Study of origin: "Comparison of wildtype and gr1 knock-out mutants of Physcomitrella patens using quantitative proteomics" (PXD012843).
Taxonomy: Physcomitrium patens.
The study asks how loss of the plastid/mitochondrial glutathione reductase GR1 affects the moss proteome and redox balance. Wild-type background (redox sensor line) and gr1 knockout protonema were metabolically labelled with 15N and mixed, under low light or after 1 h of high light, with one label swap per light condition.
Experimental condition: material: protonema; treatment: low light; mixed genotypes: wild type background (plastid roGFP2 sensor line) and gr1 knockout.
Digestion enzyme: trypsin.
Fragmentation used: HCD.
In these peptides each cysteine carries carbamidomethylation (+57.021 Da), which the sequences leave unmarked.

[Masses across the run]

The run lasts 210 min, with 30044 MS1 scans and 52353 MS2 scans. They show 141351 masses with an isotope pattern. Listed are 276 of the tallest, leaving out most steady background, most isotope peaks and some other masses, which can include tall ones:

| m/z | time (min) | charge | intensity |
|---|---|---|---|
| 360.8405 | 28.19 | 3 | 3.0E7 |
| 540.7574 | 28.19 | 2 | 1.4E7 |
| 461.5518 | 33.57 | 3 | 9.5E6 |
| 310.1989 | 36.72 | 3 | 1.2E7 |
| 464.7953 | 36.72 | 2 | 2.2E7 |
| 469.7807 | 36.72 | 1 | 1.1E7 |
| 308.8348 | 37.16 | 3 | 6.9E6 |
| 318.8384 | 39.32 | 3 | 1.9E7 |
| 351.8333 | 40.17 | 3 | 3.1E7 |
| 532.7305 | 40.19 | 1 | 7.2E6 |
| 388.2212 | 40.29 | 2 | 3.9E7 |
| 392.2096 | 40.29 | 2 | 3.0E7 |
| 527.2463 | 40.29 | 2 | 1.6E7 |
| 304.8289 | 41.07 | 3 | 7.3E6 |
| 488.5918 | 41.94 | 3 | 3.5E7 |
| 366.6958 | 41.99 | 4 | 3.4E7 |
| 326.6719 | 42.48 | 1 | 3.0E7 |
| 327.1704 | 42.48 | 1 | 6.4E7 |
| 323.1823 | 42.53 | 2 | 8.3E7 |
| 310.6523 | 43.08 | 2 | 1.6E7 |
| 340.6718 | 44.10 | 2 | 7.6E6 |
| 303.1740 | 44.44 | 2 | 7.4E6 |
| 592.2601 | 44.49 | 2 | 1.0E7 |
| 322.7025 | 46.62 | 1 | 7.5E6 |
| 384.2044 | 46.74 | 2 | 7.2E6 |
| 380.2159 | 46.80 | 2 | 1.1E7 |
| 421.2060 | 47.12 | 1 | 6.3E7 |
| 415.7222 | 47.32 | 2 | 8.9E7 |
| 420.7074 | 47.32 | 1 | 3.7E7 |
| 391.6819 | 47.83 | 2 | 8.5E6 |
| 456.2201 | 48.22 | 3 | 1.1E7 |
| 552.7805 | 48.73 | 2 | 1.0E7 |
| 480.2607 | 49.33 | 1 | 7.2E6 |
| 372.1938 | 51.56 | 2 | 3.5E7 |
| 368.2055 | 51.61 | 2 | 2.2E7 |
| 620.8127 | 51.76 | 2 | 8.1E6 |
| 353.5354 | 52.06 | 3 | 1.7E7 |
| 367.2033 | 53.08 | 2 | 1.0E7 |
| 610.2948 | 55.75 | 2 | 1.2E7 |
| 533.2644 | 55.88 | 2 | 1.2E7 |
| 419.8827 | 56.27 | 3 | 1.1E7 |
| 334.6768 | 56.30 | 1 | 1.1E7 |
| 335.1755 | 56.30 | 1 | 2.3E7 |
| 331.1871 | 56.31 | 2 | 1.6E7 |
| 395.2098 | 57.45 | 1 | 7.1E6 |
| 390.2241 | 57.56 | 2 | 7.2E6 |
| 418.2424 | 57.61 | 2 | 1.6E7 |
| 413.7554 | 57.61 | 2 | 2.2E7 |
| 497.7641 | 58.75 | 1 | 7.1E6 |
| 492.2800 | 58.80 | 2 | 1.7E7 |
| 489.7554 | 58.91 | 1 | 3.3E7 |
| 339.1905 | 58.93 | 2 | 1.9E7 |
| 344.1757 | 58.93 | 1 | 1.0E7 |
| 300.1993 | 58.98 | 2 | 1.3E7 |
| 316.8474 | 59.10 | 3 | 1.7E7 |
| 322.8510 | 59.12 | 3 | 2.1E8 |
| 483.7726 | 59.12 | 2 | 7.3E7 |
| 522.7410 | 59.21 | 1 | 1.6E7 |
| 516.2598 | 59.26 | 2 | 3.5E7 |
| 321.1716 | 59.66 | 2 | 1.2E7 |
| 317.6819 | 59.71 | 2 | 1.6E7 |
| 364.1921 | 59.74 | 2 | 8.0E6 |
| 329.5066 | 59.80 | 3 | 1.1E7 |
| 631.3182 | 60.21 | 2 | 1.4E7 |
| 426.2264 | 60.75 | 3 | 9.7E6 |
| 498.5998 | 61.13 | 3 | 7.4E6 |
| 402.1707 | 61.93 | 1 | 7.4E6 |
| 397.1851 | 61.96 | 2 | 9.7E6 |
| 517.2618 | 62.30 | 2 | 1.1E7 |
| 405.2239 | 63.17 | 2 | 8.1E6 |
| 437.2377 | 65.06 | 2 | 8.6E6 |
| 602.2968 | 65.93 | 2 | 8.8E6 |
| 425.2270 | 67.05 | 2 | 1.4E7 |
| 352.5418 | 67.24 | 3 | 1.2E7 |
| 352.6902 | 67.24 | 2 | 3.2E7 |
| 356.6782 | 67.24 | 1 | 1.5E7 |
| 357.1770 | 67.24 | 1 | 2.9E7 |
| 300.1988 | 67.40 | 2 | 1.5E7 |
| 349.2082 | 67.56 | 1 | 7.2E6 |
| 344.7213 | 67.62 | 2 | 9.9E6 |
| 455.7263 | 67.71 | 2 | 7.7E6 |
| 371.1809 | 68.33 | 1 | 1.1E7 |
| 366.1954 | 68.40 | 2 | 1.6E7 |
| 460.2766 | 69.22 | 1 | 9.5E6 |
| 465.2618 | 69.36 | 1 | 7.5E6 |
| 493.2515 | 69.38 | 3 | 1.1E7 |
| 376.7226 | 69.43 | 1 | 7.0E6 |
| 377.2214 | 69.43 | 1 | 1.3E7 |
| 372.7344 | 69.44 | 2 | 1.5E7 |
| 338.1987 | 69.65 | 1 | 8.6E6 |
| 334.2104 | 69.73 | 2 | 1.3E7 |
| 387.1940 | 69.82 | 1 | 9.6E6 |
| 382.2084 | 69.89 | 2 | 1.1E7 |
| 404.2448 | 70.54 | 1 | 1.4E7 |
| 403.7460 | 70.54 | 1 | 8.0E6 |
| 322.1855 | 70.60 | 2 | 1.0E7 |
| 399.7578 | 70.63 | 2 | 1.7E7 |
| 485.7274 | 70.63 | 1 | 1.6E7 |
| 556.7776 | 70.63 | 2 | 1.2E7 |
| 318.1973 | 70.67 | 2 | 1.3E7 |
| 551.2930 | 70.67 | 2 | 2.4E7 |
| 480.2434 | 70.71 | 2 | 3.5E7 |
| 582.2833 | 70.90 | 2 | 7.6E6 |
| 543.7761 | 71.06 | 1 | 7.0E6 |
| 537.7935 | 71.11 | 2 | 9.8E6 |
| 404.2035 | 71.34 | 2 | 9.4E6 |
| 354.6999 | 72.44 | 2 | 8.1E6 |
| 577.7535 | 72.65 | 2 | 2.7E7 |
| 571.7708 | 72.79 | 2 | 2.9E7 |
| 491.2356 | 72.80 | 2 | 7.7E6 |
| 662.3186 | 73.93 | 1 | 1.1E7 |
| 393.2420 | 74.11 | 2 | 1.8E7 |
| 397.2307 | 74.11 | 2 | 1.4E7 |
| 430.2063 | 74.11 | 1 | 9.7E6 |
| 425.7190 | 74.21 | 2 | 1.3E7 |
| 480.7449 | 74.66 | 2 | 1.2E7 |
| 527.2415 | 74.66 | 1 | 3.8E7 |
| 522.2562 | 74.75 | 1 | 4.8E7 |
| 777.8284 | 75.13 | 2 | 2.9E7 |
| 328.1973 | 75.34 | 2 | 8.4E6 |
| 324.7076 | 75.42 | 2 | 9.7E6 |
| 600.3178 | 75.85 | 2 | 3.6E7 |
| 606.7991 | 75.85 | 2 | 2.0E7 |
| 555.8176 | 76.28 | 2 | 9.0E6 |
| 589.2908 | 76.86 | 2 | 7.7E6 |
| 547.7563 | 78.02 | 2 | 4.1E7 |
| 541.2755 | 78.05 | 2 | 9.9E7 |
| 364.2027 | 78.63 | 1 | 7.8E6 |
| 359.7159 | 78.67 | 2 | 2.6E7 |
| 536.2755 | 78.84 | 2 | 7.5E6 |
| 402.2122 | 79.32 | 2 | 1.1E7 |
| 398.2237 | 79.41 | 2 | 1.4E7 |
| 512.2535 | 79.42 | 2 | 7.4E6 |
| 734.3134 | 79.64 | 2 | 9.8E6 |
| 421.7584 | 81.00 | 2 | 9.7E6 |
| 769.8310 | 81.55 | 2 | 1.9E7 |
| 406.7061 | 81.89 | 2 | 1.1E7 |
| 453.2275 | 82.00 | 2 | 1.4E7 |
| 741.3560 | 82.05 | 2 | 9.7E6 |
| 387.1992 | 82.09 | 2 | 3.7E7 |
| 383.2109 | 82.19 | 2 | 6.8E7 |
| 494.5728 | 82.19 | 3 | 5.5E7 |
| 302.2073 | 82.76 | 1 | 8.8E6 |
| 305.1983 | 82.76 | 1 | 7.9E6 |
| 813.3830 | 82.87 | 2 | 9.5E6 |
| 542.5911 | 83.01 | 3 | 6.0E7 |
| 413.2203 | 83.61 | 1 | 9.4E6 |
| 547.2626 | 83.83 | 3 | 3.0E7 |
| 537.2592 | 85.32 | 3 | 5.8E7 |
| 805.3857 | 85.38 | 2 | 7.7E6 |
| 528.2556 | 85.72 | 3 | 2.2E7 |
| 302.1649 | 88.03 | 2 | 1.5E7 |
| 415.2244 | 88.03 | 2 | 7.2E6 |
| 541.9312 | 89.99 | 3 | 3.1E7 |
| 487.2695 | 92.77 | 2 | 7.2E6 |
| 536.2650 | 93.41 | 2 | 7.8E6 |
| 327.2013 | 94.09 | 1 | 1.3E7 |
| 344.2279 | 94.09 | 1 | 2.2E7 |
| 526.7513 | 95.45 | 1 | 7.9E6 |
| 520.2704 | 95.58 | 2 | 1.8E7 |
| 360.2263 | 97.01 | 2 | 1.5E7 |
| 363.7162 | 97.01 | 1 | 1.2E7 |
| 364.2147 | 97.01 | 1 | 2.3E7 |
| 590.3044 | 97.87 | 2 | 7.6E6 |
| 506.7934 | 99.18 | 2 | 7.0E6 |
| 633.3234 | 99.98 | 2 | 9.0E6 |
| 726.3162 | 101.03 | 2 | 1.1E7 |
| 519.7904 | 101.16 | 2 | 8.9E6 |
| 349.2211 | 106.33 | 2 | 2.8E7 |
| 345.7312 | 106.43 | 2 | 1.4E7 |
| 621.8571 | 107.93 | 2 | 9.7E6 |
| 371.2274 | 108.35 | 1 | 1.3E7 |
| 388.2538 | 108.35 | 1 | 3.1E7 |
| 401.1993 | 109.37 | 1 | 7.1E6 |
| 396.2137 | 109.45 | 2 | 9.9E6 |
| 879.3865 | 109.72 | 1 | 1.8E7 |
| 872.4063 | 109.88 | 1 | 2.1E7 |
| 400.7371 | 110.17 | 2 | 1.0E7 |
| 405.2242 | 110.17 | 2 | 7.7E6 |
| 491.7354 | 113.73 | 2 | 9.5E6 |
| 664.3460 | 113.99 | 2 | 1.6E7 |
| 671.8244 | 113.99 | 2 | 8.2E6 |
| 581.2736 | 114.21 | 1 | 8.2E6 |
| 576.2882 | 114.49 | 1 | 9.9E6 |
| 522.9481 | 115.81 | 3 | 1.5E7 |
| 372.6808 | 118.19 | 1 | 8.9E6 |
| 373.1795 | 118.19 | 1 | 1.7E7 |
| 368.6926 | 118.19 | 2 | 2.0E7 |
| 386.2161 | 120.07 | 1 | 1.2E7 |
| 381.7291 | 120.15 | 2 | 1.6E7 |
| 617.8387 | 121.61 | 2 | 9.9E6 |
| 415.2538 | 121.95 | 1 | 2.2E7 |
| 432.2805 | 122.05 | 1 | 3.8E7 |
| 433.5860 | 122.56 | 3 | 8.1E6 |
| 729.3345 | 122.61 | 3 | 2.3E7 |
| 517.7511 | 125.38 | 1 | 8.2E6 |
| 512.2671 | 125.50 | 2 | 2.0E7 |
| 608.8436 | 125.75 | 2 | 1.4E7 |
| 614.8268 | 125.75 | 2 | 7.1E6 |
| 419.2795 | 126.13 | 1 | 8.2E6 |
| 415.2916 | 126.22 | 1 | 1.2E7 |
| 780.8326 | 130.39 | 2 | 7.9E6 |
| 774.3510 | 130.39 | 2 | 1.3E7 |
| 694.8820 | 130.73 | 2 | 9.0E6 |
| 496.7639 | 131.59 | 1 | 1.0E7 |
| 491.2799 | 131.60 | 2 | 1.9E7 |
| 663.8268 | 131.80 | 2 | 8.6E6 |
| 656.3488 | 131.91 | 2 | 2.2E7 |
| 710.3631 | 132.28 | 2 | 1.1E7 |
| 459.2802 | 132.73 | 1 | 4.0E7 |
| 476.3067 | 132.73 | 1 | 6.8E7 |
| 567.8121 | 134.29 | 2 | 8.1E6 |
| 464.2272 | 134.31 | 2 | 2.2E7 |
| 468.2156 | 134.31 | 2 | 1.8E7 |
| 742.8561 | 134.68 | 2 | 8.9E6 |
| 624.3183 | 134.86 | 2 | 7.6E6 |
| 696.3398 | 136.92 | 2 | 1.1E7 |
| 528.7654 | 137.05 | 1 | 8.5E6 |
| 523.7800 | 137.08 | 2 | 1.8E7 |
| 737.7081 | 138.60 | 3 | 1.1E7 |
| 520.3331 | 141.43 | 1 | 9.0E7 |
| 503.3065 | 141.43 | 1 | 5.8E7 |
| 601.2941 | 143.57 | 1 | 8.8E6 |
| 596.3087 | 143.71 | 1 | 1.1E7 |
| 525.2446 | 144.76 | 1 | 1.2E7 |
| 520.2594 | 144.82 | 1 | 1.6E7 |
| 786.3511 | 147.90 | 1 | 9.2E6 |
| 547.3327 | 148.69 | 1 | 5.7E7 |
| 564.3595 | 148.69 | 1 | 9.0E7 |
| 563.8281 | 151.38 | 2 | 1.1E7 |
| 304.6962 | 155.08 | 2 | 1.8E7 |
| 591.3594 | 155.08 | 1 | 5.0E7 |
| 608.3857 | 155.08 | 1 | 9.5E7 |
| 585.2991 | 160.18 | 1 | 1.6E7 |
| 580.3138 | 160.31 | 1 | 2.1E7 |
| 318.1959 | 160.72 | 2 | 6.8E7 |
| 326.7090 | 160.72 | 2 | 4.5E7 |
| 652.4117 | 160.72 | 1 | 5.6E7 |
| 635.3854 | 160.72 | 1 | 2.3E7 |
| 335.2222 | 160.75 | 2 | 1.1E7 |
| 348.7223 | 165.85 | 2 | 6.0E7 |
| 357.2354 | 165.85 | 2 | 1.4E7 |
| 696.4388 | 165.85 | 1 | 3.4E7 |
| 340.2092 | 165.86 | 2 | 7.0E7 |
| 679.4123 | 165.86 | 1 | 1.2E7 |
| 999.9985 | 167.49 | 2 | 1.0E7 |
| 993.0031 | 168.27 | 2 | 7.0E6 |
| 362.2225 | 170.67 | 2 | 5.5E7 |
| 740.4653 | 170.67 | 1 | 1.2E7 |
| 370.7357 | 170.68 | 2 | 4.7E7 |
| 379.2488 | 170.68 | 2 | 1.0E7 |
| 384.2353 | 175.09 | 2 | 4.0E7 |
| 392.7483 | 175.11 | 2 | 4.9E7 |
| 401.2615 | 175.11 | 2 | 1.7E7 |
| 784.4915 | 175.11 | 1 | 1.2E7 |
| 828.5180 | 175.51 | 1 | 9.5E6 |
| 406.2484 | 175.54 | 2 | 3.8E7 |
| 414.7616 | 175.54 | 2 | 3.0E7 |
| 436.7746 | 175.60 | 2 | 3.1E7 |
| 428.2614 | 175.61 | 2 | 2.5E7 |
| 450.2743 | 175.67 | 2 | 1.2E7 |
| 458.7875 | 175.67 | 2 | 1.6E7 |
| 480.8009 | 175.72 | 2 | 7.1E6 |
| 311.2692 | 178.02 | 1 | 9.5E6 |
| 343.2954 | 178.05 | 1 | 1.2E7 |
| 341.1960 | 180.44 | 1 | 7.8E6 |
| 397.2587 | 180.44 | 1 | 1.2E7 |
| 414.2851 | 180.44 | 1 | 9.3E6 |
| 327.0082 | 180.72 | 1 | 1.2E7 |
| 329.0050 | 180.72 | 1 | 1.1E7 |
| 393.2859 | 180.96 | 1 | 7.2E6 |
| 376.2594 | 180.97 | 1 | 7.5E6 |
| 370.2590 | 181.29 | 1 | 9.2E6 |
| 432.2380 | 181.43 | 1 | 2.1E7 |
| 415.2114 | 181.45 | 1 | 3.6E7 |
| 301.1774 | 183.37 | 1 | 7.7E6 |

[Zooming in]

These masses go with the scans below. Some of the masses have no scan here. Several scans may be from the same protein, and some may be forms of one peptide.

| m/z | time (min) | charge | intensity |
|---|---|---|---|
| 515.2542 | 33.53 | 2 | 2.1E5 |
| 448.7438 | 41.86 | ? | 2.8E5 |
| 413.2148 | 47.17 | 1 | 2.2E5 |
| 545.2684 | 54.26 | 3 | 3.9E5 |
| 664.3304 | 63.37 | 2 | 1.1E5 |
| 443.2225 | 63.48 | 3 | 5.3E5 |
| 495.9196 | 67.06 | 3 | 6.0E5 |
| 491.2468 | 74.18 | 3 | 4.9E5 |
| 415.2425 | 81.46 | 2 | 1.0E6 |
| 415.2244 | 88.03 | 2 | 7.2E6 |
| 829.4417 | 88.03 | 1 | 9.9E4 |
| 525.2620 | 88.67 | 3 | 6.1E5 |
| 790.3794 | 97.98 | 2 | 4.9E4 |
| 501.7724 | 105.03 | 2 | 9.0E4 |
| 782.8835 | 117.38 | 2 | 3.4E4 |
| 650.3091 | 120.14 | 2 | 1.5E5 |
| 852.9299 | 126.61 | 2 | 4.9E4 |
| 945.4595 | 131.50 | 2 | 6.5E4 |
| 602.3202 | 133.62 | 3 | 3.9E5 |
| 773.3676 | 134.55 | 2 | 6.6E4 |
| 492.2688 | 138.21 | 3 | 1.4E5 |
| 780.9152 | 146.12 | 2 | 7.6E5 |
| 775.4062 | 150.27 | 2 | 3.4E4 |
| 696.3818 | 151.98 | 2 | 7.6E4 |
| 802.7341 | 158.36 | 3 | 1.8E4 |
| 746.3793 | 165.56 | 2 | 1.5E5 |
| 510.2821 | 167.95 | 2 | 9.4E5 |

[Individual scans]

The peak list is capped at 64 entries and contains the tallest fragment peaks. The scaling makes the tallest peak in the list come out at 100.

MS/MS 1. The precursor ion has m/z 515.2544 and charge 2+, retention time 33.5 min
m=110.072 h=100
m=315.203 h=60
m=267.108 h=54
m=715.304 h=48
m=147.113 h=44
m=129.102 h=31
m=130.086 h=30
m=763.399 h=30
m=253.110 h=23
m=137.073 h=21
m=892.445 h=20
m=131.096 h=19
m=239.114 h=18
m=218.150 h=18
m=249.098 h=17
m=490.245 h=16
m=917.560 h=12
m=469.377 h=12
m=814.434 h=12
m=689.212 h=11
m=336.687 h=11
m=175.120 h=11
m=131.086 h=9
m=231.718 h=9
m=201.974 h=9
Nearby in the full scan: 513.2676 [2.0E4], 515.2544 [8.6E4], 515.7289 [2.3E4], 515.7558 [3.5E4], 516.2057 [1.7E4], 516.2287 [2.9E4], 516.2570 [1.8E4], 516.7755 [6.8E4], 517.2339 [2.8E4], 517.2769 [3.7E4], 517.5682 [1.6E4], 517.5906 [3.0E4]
Assigned peaks: y1 +K (147.113) | y2 +A (218.150) | y3 +P (315.203) | y7 (763.399) | y8 +E (892.445) | b2 +HE (267.108) | b6 (715.304) | y1-H2O (129.102) | y1-NH3 (130.086) | b2-H2O (249.098) | a2 (239.114) | Imm-H (110.072)
Suggested sequence: HEFTAEPAK [very strong]
From: VDE lipocalin domain-containing protein (LOC112279974, A0A2K1KUF6)

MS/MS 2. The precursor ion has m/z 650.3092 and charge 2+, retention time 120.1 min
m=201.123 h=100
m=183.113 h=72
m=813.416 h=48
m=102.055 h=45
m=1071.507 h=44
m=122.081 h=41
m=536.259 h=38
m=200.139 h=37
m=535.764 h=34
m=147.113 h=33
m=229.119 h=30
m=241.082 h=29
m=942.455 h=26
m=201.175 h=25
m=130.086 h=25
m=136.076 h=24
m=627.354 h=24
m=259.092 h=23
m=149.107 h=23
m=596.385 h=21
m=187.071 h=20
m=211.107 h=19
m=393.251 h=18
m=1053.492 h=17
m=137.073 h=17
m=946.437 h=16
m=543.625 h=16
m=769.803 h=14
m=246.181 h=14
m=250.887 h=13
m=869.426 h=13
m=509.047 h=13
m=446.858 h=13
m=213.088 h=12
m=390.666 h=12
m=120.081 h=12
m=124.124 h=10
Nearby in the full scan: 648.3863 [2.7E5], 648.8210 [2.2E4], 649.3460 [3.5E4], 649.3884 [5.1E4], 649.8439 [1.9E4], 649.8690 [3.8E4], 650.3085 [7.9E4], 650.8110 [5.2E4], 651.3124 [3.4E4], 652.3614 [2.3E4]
Assigned peaks: y1 +K (147.113) | y2 +V (246.181) | y3 +F (393.251) | y5 +SF (627.354) | y7 +GE (813.416) | y8 +E (942.455) | y9 +E (1071.507) | y9²⁺ (536.259) | b2 +EV (229.119) | y1-NH3 (130.086) | y9-H2O (1053.492) | b2-H2O (211.107) | a1 (102.055) | a2 (201.123) | int EG (187.071) | int EE-H2O (241.082) | int EE (259.092) | Imm-F (120.081)
Suggested sequence: EVEEGESFFVK [very strong]
From: VDE lipocalin domain-containing protein (LOC112279974, A0A2K1KUF6)

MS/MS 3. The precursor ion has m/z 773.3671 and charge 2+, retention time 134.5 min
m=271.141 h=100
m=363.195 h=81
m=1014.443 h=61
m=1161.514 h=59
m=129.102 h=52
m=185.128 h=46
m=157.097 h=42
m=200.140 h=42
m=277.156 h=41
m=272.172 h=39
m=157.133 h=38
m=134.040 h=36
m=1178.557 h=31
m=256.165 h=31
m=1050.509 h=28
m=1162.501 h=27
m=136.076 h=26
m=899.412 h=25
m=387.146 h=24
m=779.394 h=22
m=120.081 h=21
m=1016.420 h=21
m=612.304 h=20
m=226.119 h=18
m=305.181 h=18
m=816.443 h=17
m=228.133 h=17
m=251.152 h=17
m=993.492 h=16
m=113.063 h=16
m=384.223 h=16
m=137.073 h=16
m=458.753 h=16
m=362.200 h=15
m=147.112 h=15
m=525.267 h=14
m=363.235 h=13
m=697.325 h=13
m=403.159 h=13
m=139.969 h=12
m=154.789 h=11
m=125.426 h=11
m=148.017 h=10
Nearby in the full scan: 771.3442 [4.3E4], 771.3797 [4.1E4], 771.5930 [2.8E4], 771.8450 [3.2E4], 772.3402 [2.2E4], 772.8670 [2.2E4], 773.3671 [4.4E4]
Assigned peaks: y1 +K (147.112) | y3 +TG (305.181) | y4 +G (362.200) | y5 +Y (525.267) | y6 +S (612.304) | y9 +TAD (899.412) | y10 +D (1014.443) | y11 +F (1161.514) | b2 +GV (157.097) | b3 +N (271.141) | b4 +L (384.223) | a2 (129.102) | int NL-CO (200.140) | int NL (228.133) | Imm-F (120.081) | Imm-Y (136.076)
Suggested sequence: GVNLFDTADSYGTGK picked at isotope +1 [very strong]
From: NADP-dependent oxidoreductase domain-containing protein (LOC112279415, A0A2K1L6V3)

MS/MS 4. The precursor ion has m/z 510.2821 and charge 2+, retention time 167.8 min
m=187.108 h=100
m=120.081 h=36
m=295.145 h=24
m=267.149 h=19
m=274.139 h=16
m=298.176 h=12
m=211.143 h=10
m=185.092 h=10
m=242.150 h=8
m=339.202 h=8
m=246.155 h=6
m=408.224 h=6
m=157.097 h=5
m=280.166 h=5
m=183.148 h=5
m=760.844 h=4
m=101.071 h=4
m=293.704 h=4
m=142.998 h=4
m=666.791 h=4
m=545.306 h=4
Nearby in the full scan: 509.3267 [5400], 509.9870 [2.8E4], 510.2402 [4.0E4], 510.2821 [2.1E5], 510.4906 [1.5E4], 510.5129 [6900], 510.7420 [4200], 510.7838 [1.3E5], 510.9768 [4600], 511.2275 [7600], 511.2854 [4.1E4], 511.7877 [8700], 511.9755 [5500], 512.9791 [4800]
Assigned peaks: y2 +PA (187.108) | y3 +S (274.139) | b2 +FF (295.145) | b3 +I (408.224) | a2 (267.149) | int SP-CO (157.097) | int PL-CO (183.148) | int SP (185.092) | int PL (211.143) | int IQ (242.150) | int PLS-H2O (280.166) | int PLS (298.176) | int IQP (339.202) | Imm-Q (101.071) | Imm-F (120.081)
Suggested sequence: FFIQPLSPA [very strong]
From: Uncharacterized protein (LOC112282949, A9S1E8)

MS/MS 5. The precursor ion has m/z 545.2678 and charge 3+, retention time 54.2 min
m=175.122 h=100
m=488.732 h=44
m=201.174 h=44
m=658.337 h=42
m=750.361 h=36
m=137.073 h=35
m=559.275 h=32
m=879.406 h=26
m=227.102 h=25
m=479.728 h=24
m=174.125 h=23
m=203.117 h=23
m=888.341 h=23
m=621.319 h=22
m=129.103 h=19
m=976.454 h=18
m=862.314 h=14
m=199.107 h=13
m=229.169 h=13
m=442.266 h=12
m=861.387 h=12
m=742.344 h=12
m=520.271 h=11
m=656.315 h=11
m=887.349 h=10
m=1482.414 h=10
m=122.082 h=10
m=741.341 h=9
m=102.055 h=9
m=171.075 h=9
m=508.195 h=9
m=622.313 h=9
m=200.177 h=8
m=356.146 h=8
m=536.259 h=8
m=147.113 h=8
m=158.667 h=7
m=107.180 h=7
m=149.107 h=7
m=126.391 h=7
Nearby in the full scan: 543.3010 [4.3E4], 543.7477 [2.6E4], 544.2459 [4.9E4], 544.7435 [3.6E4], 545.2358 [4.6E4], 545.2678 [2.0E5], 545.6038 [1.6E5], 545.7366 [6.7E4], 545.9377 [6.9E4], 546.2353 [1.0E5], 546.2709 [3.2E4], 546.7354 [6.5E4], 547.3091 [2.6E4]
Assigned peaks: y1 +K (147.113) | y5 (520.271) | y6 +T (621.319) | y7 +E (750.361) | y8 +E (879.406) | y9 +P (976.454) | y9²⁺ (488.732) | b5 (559.275) | b6 +V (658.337) | y1-H2O (129.103) | y8-H2O (861.387) | y9-H2O²⁺ (479.728) | b12-H2O²⁺ (656.315) | int PEE (356.146) | int KVDV (442.266) | Imm-E (102.055)
Suggested sequence: TDKVDVPEETNTGTK [very strong]
From: RanBD1 domain-containing protein (LOC112277925, A9TF05)

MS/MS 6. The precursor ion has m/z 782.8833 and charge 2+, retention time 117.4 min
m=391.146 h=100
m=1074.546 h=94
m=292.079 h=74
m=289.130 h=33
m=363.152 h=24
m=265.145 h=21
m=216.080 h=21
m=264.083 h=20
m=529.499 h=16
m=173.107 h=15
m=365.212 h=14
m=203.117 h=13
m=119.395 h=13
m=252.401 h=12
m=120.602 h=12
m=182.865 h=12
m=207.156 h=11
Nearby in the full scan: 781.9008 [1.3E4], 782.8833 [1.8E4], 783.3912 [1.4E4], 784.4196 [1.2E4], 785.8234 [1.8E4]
Assigned peaks: y11 (1074.546) | b2 +CM (292.079) | b3 +V (391.146) | a2 (264.083) | a3 (363.152)
Suggested sequence: CMVVPSLSNDAATAK picked at isotope +1 [weak]
From: Peroxiredoxin (PHYPA_025399, A9S0X9), if the peptide is right

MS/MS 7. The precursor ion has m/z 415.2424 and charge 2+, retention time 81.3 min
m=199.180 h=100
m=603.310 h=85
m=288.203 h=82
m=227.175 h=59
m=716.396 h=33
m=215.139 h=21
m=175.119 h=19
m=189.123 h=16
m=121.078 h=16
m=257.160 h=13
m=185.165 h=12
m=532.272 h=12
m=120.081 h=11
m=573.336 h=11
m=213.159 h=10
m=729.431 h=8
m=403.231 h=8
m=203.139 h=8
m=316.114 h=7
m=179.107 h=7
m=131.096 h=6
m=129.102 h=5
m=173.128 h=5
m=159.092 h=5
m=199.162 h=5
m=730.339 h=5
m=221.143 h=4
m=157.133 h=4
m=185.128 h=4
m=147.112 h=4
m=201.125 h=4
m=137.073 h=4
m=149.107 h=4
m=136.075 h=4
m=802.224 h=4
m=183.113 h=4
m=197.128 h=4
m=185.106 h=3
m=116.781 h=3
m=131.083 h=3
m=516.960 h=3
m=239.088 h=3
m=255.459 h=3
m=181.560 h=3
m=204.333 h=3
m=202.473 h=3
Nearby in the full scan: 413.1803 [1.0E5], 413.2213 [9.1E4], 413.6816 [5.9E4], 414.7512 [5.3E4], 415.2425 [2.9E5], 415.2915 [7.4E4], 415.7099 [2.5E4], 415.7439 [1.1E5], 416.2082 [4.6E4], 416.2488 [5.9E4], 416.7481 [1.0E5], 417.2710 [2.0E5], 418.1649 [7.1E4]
Assigned peaks: y1 +R (175.119) | y2 +L (288.203) | y3 +D (403.231) | y4 +E (532.272) | y5 +A (603.310) | y6 +L (716.396) | b2 +IL (227.175) | a2 (199.180) | int LA-CO (157.133) | int LA (185.128) | int AED (316.114)
Suggested sequence: ILAEDLR [very strong]
From: Serpin domain-containing protein (LOC112293975, A0A2K1L3A3)

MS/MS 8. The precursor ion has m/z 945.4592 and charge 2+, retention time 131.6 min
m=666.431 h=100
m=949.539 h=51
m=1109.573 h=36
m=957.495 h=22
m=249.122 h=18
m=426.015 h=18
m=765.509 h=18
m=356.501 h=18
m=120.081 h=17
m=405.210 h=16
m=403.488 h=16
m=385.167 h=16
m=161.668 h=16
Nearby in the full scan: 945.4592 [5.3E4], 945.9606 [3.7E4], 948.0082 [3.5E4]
Assigned peaks: y6 (666.431) | y9 +GPE (949.539) | y10 +C (1109.573) | b2 +FT (249.122) | Imm-F (120.081)
Suggested sequence: FTTTDNTCGPEPPLLAR [strong]
From: VDE lipocalin domain-containing protein (LOC112279974, A0A2K1KUF6)

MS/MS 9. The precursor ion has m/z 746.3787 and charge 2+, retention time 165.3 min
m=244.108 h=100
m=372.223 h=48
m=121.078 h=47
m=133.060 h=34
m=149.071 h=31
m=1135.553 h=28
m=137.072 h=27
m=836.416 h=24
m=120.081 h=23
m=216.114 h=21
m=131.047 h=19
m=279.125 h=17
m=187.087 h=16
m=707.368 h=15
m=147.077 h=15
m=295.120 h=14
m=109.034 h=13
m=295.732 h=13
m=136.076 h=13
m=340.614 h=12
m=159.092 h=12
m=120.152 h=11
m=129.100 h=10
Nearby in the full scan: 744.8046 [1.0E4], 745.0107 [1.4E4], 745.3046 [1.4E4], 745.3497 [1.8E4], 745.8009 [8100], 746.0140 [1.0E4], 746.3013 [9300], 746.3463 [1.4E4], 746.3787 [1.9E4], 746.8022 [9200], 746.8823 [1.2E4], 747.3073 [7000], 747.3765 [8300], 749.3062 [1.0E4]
Assigned peaks: y4 (372.223) | y7 +SFT (707.368) | y8 +E (836.416) | y11 +ADI (1135.553) | b2 +GW (244.108) | y1-H2O (129.100) | a2 (216.114) | Imm-F (120.081) | Imm-W (159.092)
Suggested sequence: GWIADIESFTPGAK [strong]
From: Peroxiredoxin (PHYPA_025399, A9S0X9)

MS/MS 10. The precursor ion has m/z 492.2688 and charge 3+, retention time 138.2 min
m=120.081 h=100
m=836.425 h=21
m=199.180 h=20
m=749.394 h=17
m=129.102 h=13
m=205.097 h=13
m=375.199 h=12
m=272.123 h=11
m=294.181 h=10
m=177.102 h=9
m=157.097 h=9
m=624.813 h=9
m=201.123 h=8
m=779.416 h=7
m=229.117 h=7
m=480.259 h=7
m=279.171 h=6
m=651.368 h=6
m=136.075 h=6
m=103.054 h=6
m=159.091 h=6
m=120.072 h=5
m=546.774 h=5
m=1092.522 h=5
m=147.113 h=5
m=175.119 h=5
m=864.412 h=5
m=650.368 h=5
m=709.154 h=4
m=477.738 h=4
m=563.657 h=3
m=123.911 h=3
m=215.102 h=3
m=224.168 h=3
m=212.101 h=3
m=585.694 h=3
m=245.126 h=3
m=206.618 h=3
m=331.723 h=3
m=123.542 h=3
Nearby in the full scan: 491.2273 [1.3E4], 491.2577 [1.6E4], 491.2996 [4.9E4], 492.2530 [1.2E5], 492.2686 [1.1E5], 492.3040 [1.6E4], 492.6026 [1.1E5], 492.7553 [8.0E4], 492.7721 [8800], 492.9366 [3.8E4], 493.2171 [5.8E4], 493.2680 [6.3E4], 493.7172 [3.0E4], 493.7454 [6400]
Assigned peaks: y1 +R (175.119) | y6 (749.394) | y6²⁺ (375.199) | y7 +D (864.412) | y9 +DI (1092.522) | y9²⁺ (546.774) | y11²⁺ +GV (624.813) | y8-H2O²⁺ (480.259) | a2 (199.180) | int GV-CO (129.102) | int GV (157.097) | int DI-CO (201.123) | int VD (215.102) | int DI (229.117) | int GVD (272.123) | Imm-F (120.081)
Suggested sequence: IIGVDIDPSKFDR [strong]
From: S-(hydroxymethyl)glutathione dehydrogenase (LOC112294548, A9SCG3)

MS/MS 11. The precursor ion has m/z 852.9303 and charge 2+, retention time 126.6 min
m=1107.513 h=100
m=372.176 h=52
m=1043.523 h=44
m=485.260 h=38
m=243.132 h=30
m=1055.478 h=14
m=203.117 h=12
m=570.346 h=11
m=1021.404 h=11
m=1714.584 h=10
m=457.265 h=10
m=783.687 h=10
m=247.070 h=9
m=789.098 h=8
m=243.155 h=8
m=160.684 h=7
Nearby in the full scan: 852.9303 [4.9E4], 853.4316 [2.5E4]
Assigned peaks: y10 (1107.513) | b2 +IE (243.132) | b3 +E (372.176) | b4 +L (485.260) | a4 (457.265)
Suggested sequence: IEELLPTGSVDQM(ox)TR [strong]
From: Serpin domain-containing protein (LOC112293975, A0A2K1L3A3)

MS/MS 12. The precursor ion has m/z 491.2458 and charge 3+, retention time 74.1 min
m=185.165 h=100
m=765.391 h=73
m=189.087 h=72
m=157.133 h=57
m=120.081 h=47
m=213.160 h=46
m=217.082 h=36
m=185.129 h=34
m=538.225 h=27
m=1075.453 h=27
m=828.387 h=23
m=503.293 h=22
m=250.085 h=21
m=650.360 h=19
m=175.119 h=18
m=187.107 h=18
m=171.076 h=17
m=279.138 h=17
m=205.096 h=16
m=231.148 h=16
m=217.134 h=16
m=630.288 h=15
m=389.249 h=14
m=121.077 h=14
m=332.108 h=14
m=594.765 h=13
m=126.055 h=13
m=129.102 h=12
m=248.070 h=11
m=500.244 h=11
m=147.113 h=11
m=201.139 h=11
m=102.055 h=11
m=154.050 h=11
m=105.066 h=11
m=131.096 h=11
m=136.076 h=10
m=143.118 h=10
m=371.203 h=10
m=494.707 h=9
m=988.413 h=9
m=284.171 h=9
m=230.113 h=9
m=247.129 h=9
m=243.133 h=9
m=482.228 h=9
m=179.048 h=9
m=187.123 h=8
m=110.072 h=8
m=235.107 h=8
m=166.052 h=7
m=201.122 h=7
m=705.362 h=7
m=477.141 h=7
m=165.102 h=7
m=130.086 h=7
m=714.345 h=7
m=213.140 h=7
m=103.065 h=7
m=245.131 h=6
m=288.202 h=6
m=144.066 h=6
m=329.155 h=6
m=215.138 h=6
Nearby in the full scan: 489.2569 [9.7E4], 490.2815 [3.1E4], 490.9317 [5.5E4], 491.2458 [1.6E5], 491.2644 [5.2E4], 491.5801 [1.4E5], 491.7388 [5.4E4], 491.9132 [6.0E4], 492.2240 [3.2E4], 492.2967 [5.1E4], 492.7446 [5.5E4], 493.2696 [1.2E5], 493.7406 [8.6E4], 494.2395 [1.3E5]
Assigned peaks: y1 +K (147.113) | y2 +H (284.171) | y3 +S (371.203) | y4 +E (500.244) | y6 +DV (714.345) | y7 +N (828.387) | y8 +C (988.413) | y8²⁺ (494.707) | y9 +S (1075.453) | y9²⁺ (538.225) | y10²⁺ +L (594.765) | y11²⁺ +A (630.288) | b2 +VI (213.160) | y1-H2O (129.102) | y1-NH3 (130.086) | y4-H2O (482.228) | a2 (185.165) | int SCND (477.141) | Imm-E (102.055) | Imm-H (110.072)
Suggested sequence: VIALSCNDVESHK [very strong]
From: Peroxiredoxin (PHYPA_025399, A9S0X9)
Likely co-fragmented peptide: SEDFNTLR [z=2] - y1 (175.119) | b2 (217.082) | y2 (288.202) | b3 (332.108) | y3 (389.249) | y4 (503.293) | y5 (650.360) | y6 (765.391)

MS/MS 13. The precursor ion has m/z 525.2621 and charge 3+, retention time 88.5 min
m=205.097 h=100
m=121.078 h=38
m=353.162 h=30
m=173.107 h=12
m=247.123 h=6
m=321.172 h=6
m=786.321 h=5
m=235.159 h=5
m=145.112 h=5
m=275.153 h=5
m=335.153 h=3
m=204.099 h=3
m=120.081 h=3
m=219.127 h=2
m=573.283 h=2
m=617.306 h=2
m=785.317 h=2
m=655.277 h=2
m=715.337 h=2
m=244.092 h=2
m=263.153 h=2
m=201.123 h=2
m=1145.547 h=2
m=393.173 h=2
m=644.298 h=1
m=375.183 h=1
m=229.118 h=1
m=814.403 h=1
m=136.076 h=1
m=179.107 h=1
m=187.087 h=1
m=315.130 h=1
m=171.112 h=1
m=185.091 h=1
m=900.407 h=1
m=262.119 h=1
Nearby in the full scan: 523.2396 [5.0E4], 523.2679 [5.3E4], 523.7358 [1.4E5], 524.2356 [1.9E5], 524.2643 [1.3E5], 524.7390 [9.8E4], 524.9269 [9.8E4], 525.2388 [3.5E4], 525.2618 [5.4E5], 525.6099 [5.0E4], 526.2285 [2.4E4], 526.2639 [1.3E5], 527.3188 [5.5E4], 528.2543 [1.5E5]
Assigned peaks: y6 (644.298) | y7 +A (715.337) | y8 +V (814.403) | y11 +PSF (1145.547) | y11²⁺ (573.283) | b2 +LG (171.112) | Imm-F (120.081)
Suggested sequence: LGDAAPSFVADSTHGK picked at isotope +1 [strong]
From: Peroxiredoxin (PHYPA_025399, A9S0X9)

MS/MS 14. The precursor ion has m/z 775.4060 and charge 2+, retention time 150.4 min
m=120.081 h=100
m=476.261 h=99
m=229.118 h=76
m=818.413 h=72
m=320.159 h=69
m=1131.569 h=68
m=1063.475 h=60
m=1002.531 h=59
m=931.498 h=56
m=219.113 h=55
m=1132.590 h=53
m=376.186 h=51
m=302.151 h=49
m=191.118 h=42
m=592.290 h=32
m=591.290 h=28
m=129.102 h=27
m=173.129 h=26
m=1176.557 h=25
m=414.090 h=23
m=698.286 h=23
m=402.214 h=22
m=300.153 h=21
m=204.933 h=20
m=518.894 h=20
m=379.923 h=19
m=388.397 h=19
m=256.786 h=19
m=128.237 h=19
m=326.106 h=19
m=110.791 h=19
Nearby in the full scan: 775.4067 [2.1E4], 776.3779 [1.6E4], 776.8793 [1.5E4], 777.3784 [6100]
Assigned peaks: y4 (476.261) | y5 +D (591.290) | y7 +QV (818.413) | y8 +I (931.498) | y9 +A (1002.531) | b2 +FA (219.113) | b3 +T (320.159) | b11 (1131.569) | y3-NH3 (402.214) | b3-H2O (302.151) | a2 (191.118) | int VE (229.118) | int VEA (300.153) | Imm-F (120.081)
Suggested sequence: FATVEAIQVDGPFR [very strong]
From: Rhodanese domain-containing protein (LOC112282921, A0A7I4DPW0)

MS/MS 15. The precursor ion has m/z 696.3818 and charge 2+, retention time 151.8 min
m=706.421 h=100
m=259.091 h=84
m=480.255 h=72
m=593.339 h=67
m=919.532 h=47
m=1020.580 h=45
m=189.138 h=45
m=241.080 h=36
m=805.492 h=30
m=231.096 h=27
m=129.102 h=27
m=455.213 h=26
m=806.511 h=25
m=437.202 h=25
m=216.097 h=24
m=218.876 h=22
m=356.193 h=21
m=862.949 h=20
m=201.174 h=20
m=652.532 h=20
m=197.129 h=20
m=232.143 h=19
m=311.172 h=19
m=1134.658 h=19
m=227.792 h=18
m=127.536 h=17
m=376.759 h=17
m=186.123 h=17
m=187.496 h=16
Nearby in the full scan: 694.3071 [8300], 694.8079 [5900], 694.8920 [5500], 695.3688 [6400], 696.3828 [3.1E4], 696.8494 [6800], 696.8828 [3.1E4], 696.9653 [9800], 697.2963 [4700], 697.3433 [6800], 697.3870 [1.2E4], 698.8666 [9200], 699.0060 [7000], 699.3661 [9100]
Assigned peaks: y4 (480.255) | y5 +I (593.339) | y6 +I (706.421) | y7 +V (805.492) | y8 +N (919.532) | y9 +T (1020.580) | b2 +EE (259.091) | b2-H2O (241.080) | b4-H2O (455.213) | a2 (231.096) | int TN (216.097)
Suggested sequence: EELTNVIIFTGR [very strong]
From: Serpin domain-containing protein (LOC112293975, A0A2K1L3A3)

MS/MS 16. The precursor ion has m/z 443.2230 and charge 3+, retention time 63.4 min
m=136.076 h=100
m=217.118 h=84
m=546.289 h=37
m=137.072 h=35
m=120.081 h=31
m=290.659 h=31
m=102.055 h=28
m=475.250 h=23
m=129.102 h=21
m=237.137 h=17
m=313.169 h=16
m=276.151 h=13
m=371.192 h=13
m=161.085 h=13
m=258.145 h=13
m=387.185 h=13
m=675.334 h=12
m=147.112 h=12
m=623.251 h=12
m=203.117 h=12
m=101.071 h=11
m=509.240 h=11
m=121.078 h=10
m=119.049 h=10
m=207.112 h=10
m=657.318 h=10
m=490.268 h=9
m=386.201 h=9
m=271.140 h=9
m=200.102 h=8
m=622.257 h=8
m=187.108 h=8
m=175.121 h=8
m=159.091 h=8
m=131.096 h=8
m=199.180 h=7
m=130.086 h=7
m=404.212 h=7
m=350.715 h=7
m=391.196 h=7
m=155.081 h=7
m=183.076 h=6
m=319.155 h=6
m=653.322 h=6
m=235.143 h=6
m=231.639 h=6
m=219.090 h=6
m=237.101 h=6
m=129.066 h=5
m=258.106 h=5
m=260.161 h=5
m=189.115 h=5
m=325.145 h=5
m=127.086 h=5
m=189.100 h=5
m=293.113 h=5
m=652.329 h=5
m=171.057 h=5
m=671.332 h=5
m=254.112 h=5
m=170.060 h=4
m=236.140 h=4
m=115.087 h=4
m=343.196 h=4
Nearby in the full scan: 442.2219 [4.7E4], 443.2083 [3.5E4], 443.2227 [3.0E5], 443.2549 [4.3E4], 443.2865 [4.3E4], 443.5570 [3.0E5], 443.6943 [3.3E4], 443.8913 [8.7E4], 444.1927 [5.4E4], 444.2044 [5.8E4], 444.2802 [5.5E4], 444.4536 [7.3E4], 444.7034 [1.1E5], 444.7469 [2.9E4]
Assigned peaks: y1 +K (147.112) | y2 +E (276.151) | y3 +Q (404.212) | y4 +A (475.250) | y5 +A (546.289) | y6 +E (675.334) | b3 +FKD (391.196) | b4 +V (490.268) | b5 +Y (653.322) | y1-H2O (129.102) | y1-NH3 (130.086) | y2-H2O (258.145) | y3-H2O (386.201) | y3-NH3 (387.185) | y6-H2O (657.318) | int AAQ (271.140) | int KDV (343.196) | Imm-Q (101.071) | Imm-E (102.055) | Imm-F (120.081) | Imm-Y (136.076)
Suggested sequence: FKDVYEAAQEK [very strong]
From: RanBD1 domain-containing protein (LOC112277925, A9TF05)

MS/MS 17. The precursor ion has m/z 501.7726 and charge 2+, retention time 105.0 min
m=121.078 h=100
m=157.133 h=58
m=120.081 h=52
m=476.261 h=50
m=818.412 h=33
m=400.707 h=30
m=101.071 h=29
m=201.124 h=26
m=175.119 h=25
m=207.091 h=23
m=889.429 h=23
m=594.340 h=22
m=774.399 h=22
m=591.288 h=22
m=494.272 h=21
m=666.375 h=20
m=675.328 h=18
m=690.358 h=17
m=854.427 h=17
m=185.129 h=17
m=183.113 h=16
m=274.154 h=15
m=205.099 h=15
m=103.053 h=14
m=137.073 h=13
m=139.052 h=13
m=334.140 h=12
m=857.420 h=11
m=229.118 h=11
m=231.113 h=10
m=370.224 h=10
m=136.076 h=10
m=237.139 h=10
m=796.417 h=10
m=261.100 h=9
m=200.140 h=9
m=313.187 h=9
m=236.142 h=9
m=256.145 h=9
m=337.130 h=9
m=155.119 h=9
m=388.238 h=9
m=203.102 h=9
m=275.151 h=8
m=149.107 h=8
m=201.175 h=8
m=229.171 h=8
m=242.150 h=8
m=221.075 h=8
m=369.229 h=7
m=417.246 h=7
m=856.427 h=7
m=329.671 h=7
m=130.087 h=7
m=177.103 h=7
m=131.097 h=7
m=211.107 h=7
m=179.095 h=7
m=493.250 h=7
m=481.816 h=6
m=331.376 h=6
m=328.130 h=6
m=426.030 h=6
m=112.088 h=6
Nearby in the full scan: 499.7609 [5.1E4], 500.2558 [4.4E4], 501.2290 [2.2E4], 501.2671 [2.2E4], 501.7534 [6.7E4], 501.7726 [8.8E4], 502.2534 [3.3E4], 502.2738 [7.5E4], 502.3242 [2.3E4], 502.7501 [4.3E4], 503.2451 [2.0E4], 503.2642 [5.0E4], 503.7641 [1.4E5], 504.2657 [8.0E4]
Relative to scan 14, the neutral mass is about 547.27 Da lighter. The peaks in common include that scan's y4, y5 and y7.
Assigned peaks: y1 +R (175.119) | y4 +GPF (476.261) | y5 +D (591.288) | y6 +V (690.358) | y7 +Q (818.412) | b2 +AI (185.129) | b3 +Q (313.187) | y7-H2O²⁺ (400.707) | a2 (157.133) | Imm-Q (101.071) | Imm-R-NH3 (112.088) | Imm-F (120.081)
Suggested sequence: AIQVDGPFR [very strong]
From: Rhodanese domain-containing protein (LOC112282921, A0A7I4DPW0)

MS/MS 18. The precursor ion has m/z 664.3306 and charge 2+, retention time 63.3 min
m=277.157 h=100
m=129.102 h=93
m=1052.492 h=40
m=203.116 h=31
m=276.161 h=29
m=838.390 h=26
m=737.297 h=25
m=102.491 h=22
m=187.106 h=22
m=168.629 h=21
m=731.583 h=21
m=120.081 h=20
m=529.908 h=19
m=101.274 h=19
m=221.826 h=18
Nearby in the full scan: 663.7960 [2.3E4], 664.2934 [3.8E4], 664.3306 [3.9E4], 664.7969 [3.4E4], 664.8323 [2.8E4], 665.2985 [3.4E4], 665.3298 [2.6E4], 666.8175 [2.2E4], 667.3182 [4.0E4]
Assigned peaks: y2 +EK (276.161) | y7 (838.390) | b9 (1052.492) | y1-H2O (129.102) | Imm-F (120.081)
Suggested sequence: FKDVYEAAQEK [weak]
From: RanBD1 domain-containing protein (LOC112277925, A9TF05), if the peptide is right

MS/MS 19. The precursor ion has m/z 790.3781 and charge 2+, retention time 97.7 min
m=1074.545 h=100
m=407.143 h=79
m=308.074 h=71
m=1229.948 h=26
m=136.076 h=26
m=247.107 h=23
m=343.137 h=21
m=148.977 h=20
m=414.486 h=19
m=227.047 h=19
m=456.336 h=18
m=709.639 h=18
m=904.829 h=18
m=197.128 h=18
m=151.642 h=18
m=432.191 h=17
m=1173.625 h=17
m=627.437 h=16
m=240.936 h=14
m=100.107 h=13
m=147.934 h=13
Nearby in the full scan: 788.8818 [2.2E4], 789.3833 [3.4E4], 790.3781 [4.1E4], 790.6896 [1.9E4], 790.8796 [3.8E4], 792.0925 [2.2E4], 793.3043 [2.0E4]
Assigned peaks: y11 (1074.545) | y12 +V (1173.625) | b2 +CM(ox) (308.074) | b3 +V (407.143) | int VP (197.128)
Suggested sequence: CM(ox)VVPSLSNDAATAK [weak]
From: Peroxiredoxin (PHYPA_025399, A9S0X9), if the peptide is right

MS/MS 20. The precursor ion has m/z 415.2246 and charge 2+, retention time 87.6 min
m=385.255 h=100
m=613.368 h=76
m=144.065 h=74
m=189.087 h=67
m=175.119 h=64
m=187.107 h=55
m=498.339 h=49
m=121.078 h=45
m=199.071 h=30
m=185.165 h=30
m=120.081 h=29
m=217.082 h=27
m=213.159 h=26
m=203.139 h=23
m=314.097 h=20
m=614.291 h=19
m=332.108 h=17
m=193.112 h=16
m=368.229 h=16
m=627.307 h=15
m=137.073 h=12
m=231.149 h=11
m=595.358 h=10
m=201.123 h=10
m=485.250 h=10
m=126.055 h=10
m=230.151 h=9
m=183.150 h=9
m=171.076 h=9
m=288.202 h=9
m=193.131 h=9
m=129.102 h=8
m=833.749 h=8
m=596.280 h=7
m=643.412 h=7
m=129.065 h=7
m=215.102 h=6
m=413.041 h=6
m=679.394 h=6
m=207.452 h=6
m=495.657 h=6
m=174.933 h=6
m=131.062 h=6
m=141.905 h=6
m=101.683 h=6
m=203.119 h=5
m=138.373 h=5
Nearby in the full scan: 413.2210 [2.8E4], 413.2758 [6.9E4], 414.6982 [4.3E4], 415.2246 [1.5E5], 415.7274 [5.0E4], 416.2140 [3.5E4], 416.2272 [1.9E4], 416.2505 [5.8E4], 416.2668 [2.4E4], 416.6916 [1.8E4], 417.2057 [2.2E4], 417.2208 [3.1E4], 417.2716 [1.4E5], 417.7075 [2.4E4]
Assigned peaks: y1 +R (175.119) | y2 +L (288.202) | y3 +P (385.255) | y4 +L (498.339) | y5 +D (613.368) | b2 +DT (217.082) | b3 +D (332.108) | y3-NH3 (368.229) | y5-H2O (595.358) | b2-H2O (199.071) | b3-H2O (314.097) | a2 (189.087)
Suggested sequence: DTDLPLR [very strong]
From: Uncharacterized protein (LOC112282949, A9S1E8)

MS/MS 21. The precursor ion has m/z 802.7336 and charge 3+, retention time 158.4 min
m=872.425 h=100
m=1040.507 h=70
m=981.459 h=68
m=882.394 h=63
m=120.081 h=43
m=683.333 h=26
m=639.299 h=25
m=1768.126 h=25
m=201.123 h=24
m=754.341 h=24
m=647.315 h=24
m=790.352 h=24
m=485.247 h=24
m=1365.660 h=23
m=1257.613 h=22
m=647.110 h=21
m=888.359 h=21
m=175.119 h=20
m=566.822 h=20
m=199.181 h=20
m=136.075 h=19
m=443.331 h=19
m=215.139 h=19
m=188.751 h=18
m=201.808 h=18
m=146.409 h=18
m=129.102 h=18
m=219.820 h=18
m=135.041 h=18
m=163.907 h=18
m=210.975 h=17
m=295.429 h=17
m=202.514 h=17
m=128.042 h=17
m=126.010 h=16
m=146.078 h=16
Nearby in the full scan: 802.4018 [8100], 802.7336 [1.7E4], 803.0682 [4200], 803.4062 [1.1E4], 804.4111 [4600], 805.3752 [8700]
Assigned peaks: y1 +R (175.119) | y5 (639.299) | y6 +D (754.341) | y7 +Q (882.394) | y8 +V (981.459) | y12 (1365.660) | y12²⁺ (683.333) | b8 (872.425) | b9²⁺ +P (485.247) | b10 +A (1040.507) | b13-H2O²⁺ (647.315) | int SL (201.123) | Imm-F (120.081)
Suggested sequence: ADEGRFPVPAPSSLVQDFDTTR picked at isotope +1 [strong]
From: VDE lipocalin domain-containing protein (LOC112279974, A0A2K1KUF6)

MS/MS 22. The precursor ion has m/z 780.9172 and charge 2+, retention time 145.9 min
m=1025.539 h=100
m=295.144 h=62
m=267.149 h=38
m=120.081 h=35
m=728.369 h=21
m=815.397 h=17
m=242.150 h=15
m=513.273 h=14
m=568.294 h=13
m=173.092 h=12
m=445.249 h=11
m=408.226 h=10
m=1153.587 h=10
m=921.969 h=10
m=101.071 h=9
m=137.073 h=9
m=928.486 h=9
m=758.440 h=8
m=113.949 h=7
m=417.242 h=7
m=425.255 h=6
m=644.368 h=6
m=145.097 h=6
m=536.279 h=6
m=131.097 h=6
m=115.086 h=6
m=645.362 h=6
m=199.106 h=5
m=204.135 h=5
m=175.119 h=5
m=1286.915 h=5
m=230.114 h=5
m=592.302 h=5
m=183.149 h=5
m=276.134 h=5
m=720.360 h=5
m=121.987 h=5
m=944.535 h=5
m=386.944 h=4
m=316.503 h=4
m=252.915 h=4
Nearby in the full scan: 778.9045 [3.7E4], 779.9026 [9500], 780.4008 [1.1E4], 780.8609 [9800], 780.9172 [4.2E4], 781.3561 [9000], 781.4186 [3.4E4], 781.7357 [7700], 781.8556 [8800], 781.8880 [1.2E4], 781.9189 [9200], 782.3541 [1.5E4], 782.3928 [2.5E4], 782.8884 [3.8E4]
Compared with scan 4, this peptide measures about 541.27 Da heavier. Recurring here: scan 4's b2 and b3. Shifted by that mass: that scan's y2 to 728.369 (y7 here), y3 to 815.397 (y8 here).
Assigned peaks: y1 +R (175.119) | y4 +AAQ (445.249) | y7 +PAD (728.369) | y8 +S (815.397) | y9 +L (928.486) | y10 +P (1025.539) | y10²⁺ (513.273) | y11 +Q (1153.587) | b2 +FF (295.144) | b3 +I (408.226) | b4 +Q (536.279) | y11-H2O²⁺ (568.294) | a2 (267.149) | int IQ (242.150) | Imm-Q (101.071) | Imm-F (120.081)
Suggested sequence: FFIQPLSPADAAQR [very strong]
From: Uncharacterized protein (LOC112282949, A9S1E8)

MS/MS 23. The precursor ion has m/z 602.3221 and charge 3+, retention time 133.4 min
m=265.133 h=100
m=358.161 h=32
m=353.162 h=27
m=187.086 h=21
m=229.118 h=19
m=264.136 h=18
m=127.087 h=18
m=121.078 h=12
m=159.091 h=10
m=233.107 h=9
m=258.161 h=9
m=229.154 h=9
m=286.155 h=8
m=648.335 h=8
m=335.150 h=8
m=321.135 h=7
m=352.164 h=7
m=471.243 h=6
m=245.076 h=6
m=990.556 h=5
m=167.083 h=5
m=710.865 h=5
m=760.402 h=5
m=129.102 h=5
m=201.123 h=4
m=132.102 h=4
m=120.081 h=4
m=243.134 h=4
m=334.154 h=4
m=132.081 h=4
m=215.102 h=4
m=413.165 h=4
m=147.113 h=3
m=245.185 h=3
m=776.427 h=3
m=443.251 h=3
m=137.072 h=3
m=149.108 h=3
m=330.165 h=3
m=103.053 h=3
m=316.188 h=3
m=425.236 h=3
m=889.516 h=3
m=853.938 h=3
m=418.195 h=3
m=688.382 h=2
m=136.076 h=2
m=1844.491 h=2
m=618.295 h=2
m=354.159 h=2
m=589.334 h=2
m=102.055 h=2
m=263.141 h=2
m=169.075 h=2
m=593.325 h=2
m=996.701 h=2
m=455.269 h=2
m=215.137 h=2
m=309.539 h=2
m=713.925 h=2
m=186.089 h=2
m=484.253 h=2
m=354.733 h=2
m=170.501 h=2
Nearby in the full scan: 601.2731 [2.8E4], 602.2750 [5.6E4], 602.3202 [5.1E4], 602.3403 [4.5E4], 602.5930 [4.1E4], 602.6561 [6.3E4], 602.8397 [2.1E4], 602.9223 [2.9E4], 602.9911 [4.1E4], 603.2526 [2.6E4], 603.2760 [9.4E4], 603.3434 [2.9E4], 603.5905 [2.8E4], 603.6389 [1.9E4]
Assigned peaks: y1 +K (147.113) | y5 (648.335) | y6 +K (776.427) | y7 +L (889.516) | y8 +T (990.556) | y12²⁺ (710.865) | y13²⁺ +V (760.402) | b2 +VW (286.155) | y1-H2O (129.102) | a2 (258.161) | Imm-E (102.055) | Imm-F (120.081) | Imm-W (159.091)
Suggested sequence: VWVDESVTLKPEFQK [strong]
From: Serpin domain-containing protein (LOC112293975, A0A2K1L3A3)

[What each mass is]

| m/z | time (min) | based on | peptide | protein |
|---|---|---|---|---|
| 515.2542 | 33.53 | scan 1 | HEFTAEPAK | VDE lipocalin domain-containing protein (A0A2K1KUF6) |
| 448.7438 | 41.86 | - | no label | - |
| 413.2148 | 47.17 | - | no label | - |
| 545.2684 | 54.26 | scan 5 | TDKVDVPEETNTGTK | RanBD1 domain-containing protein (A9TF05) |
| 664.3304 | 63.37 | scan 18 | FKDVYEAAQEK (uncertain) | RanBD1 domain-containing protein (A9TF05), if the peptide is right |
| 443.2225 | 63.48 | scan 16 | FKDVYEAAQEK | RanBD1 domain-containing protein (A9TF05) |
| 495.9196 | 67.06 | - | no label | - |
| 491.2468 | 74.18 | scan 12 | VIALSCNDVESHK | Peroxiredoxin (A9S0X9) |
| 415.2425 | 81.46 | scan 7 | ILAEDLR | Serpin domain-containing protein (A0A2K1L3A3) |
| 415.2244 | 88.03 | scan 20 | DTDLPLR | Uncharacterized protein (A9S1E8) |
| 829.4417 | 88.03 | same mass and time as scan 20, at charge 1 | DTDLPLR | Uncharacterized protein (A9S1E8) |
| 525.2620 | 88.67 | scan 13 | LGDAAPSFVADSTHGK picked at isotope +1 | Peroxiredoxin (A9S0X9) |
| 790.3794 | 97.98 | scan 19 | CM(ox)VVPSLSNDAATAK (uncertain) | Peroxiredoxin (A9S0X9), if the peptide is right |
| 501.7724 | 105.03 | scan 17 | AIQVDGPFR | Rhodanese domain-containing protein (A0A7I4DPW0) |
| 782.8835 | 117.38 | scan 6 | CMVVPSLSNDAATAK picked at isotope +1 (uncertain) | Peroxiredoxin (A9S0X9), if the peptide is right |
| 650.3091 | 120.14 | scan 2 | EVEEGESFFVK | VDE lipocalin domain-containing protein (A0A2K1KUF6) |
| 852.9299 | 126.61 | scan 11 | IEELLPTGSVDQM(ox)TR | Serpin domain-containing protein (A0A2K1L3A3) |
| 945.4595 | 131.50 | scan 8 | FTTTDNTCGPEPPLLAR | VDE lipocalin domain-containing protein (A0A2K1KUF6) |
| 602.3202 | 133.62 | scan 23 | VWVDESVTLKPEFQK | Serpin domain-containing protein (A0A2K1L3A3) |
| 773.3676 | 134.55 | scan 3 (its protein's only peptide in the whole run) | GVNLFDTADSYGTGK picked at isotope +1 | NADP-dependent oxidoreductase domain-containing protein (A0A2K1L6V3) (rests on one peptide) |
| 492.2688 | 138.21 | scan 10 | IIGVDIDPSKFDR | S-(hydroxymethyl)glutathione dehydrogenase (A9SCG3) |
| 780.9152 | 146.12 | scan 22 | FFIQPLSPADAAQR | Uncharacterized protein (A9S1E8) |
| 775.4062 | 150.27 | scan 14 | FATVEAIQVDGPFR | Rhodanese domain-containing protein (A0A7I4DPW0) |
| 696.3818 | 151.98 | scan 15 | EELTNVIIFTGR | Serpin domain-containing protein (A0A2K1L3A3) |
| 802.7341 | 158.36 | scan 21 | ADEGRFPVPAPSSLVQDFDTTR picked at isotope +1 | VDE lipocalin domain-containing protein (A0A2K1KUF6) |
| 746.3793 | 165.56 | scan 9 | GWIADIESFTPGAK | Peroxiredoxin (A9S0X9) |
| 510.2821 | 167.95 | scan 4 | FFIQPLSPA | Uncharacterized protein (A9S1E8) |

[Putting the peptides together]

- Scans 1, 2, 8 and 21: 4 peptides of VDE lipocalin domain-containing protein (LOC112279974, A0A2K1KUF6). These scans cover residues 224-245, 268-276, 388-404 and 430-440 of its 531 residues.
- Scans 4, 20 and 22: 3 peptides of Uncharacterized protein (LOC112282949, A9S1E8). These scans cover residues 112-118 and 121-134 of its 232 residues.
- Scans 5 and 16: 2 peptides of RanBD1 domain-containing protein (LOC112277925, A9TF05). These scans cover residues 162-172 and 200-214 of its 216 residues. Scan 18 may belong here too.
- Scans 7, 11, 15 and 23: 4 peptides of Serpin domain-containing protein (LOC112293975, A0A2K1L3A3). These scans cover residues 99-113, 151-165, 259-265 and 374-385 of its 393 residues.
- Scans 9, 12 and 13: 3 peptides of Peroxiredoxin (PHYPA_025399, A9S0X9). These scans cover residues 5-20 and 66-92 of its 222 residues. Scans 6 and 19 may belong here too.
- Scans 14 and 17: 2 peptides of Rhodanese domain-containing protein (LOC112282921, A0A7I4DPW0). These scans cover residues 485-498 of its 765 residues.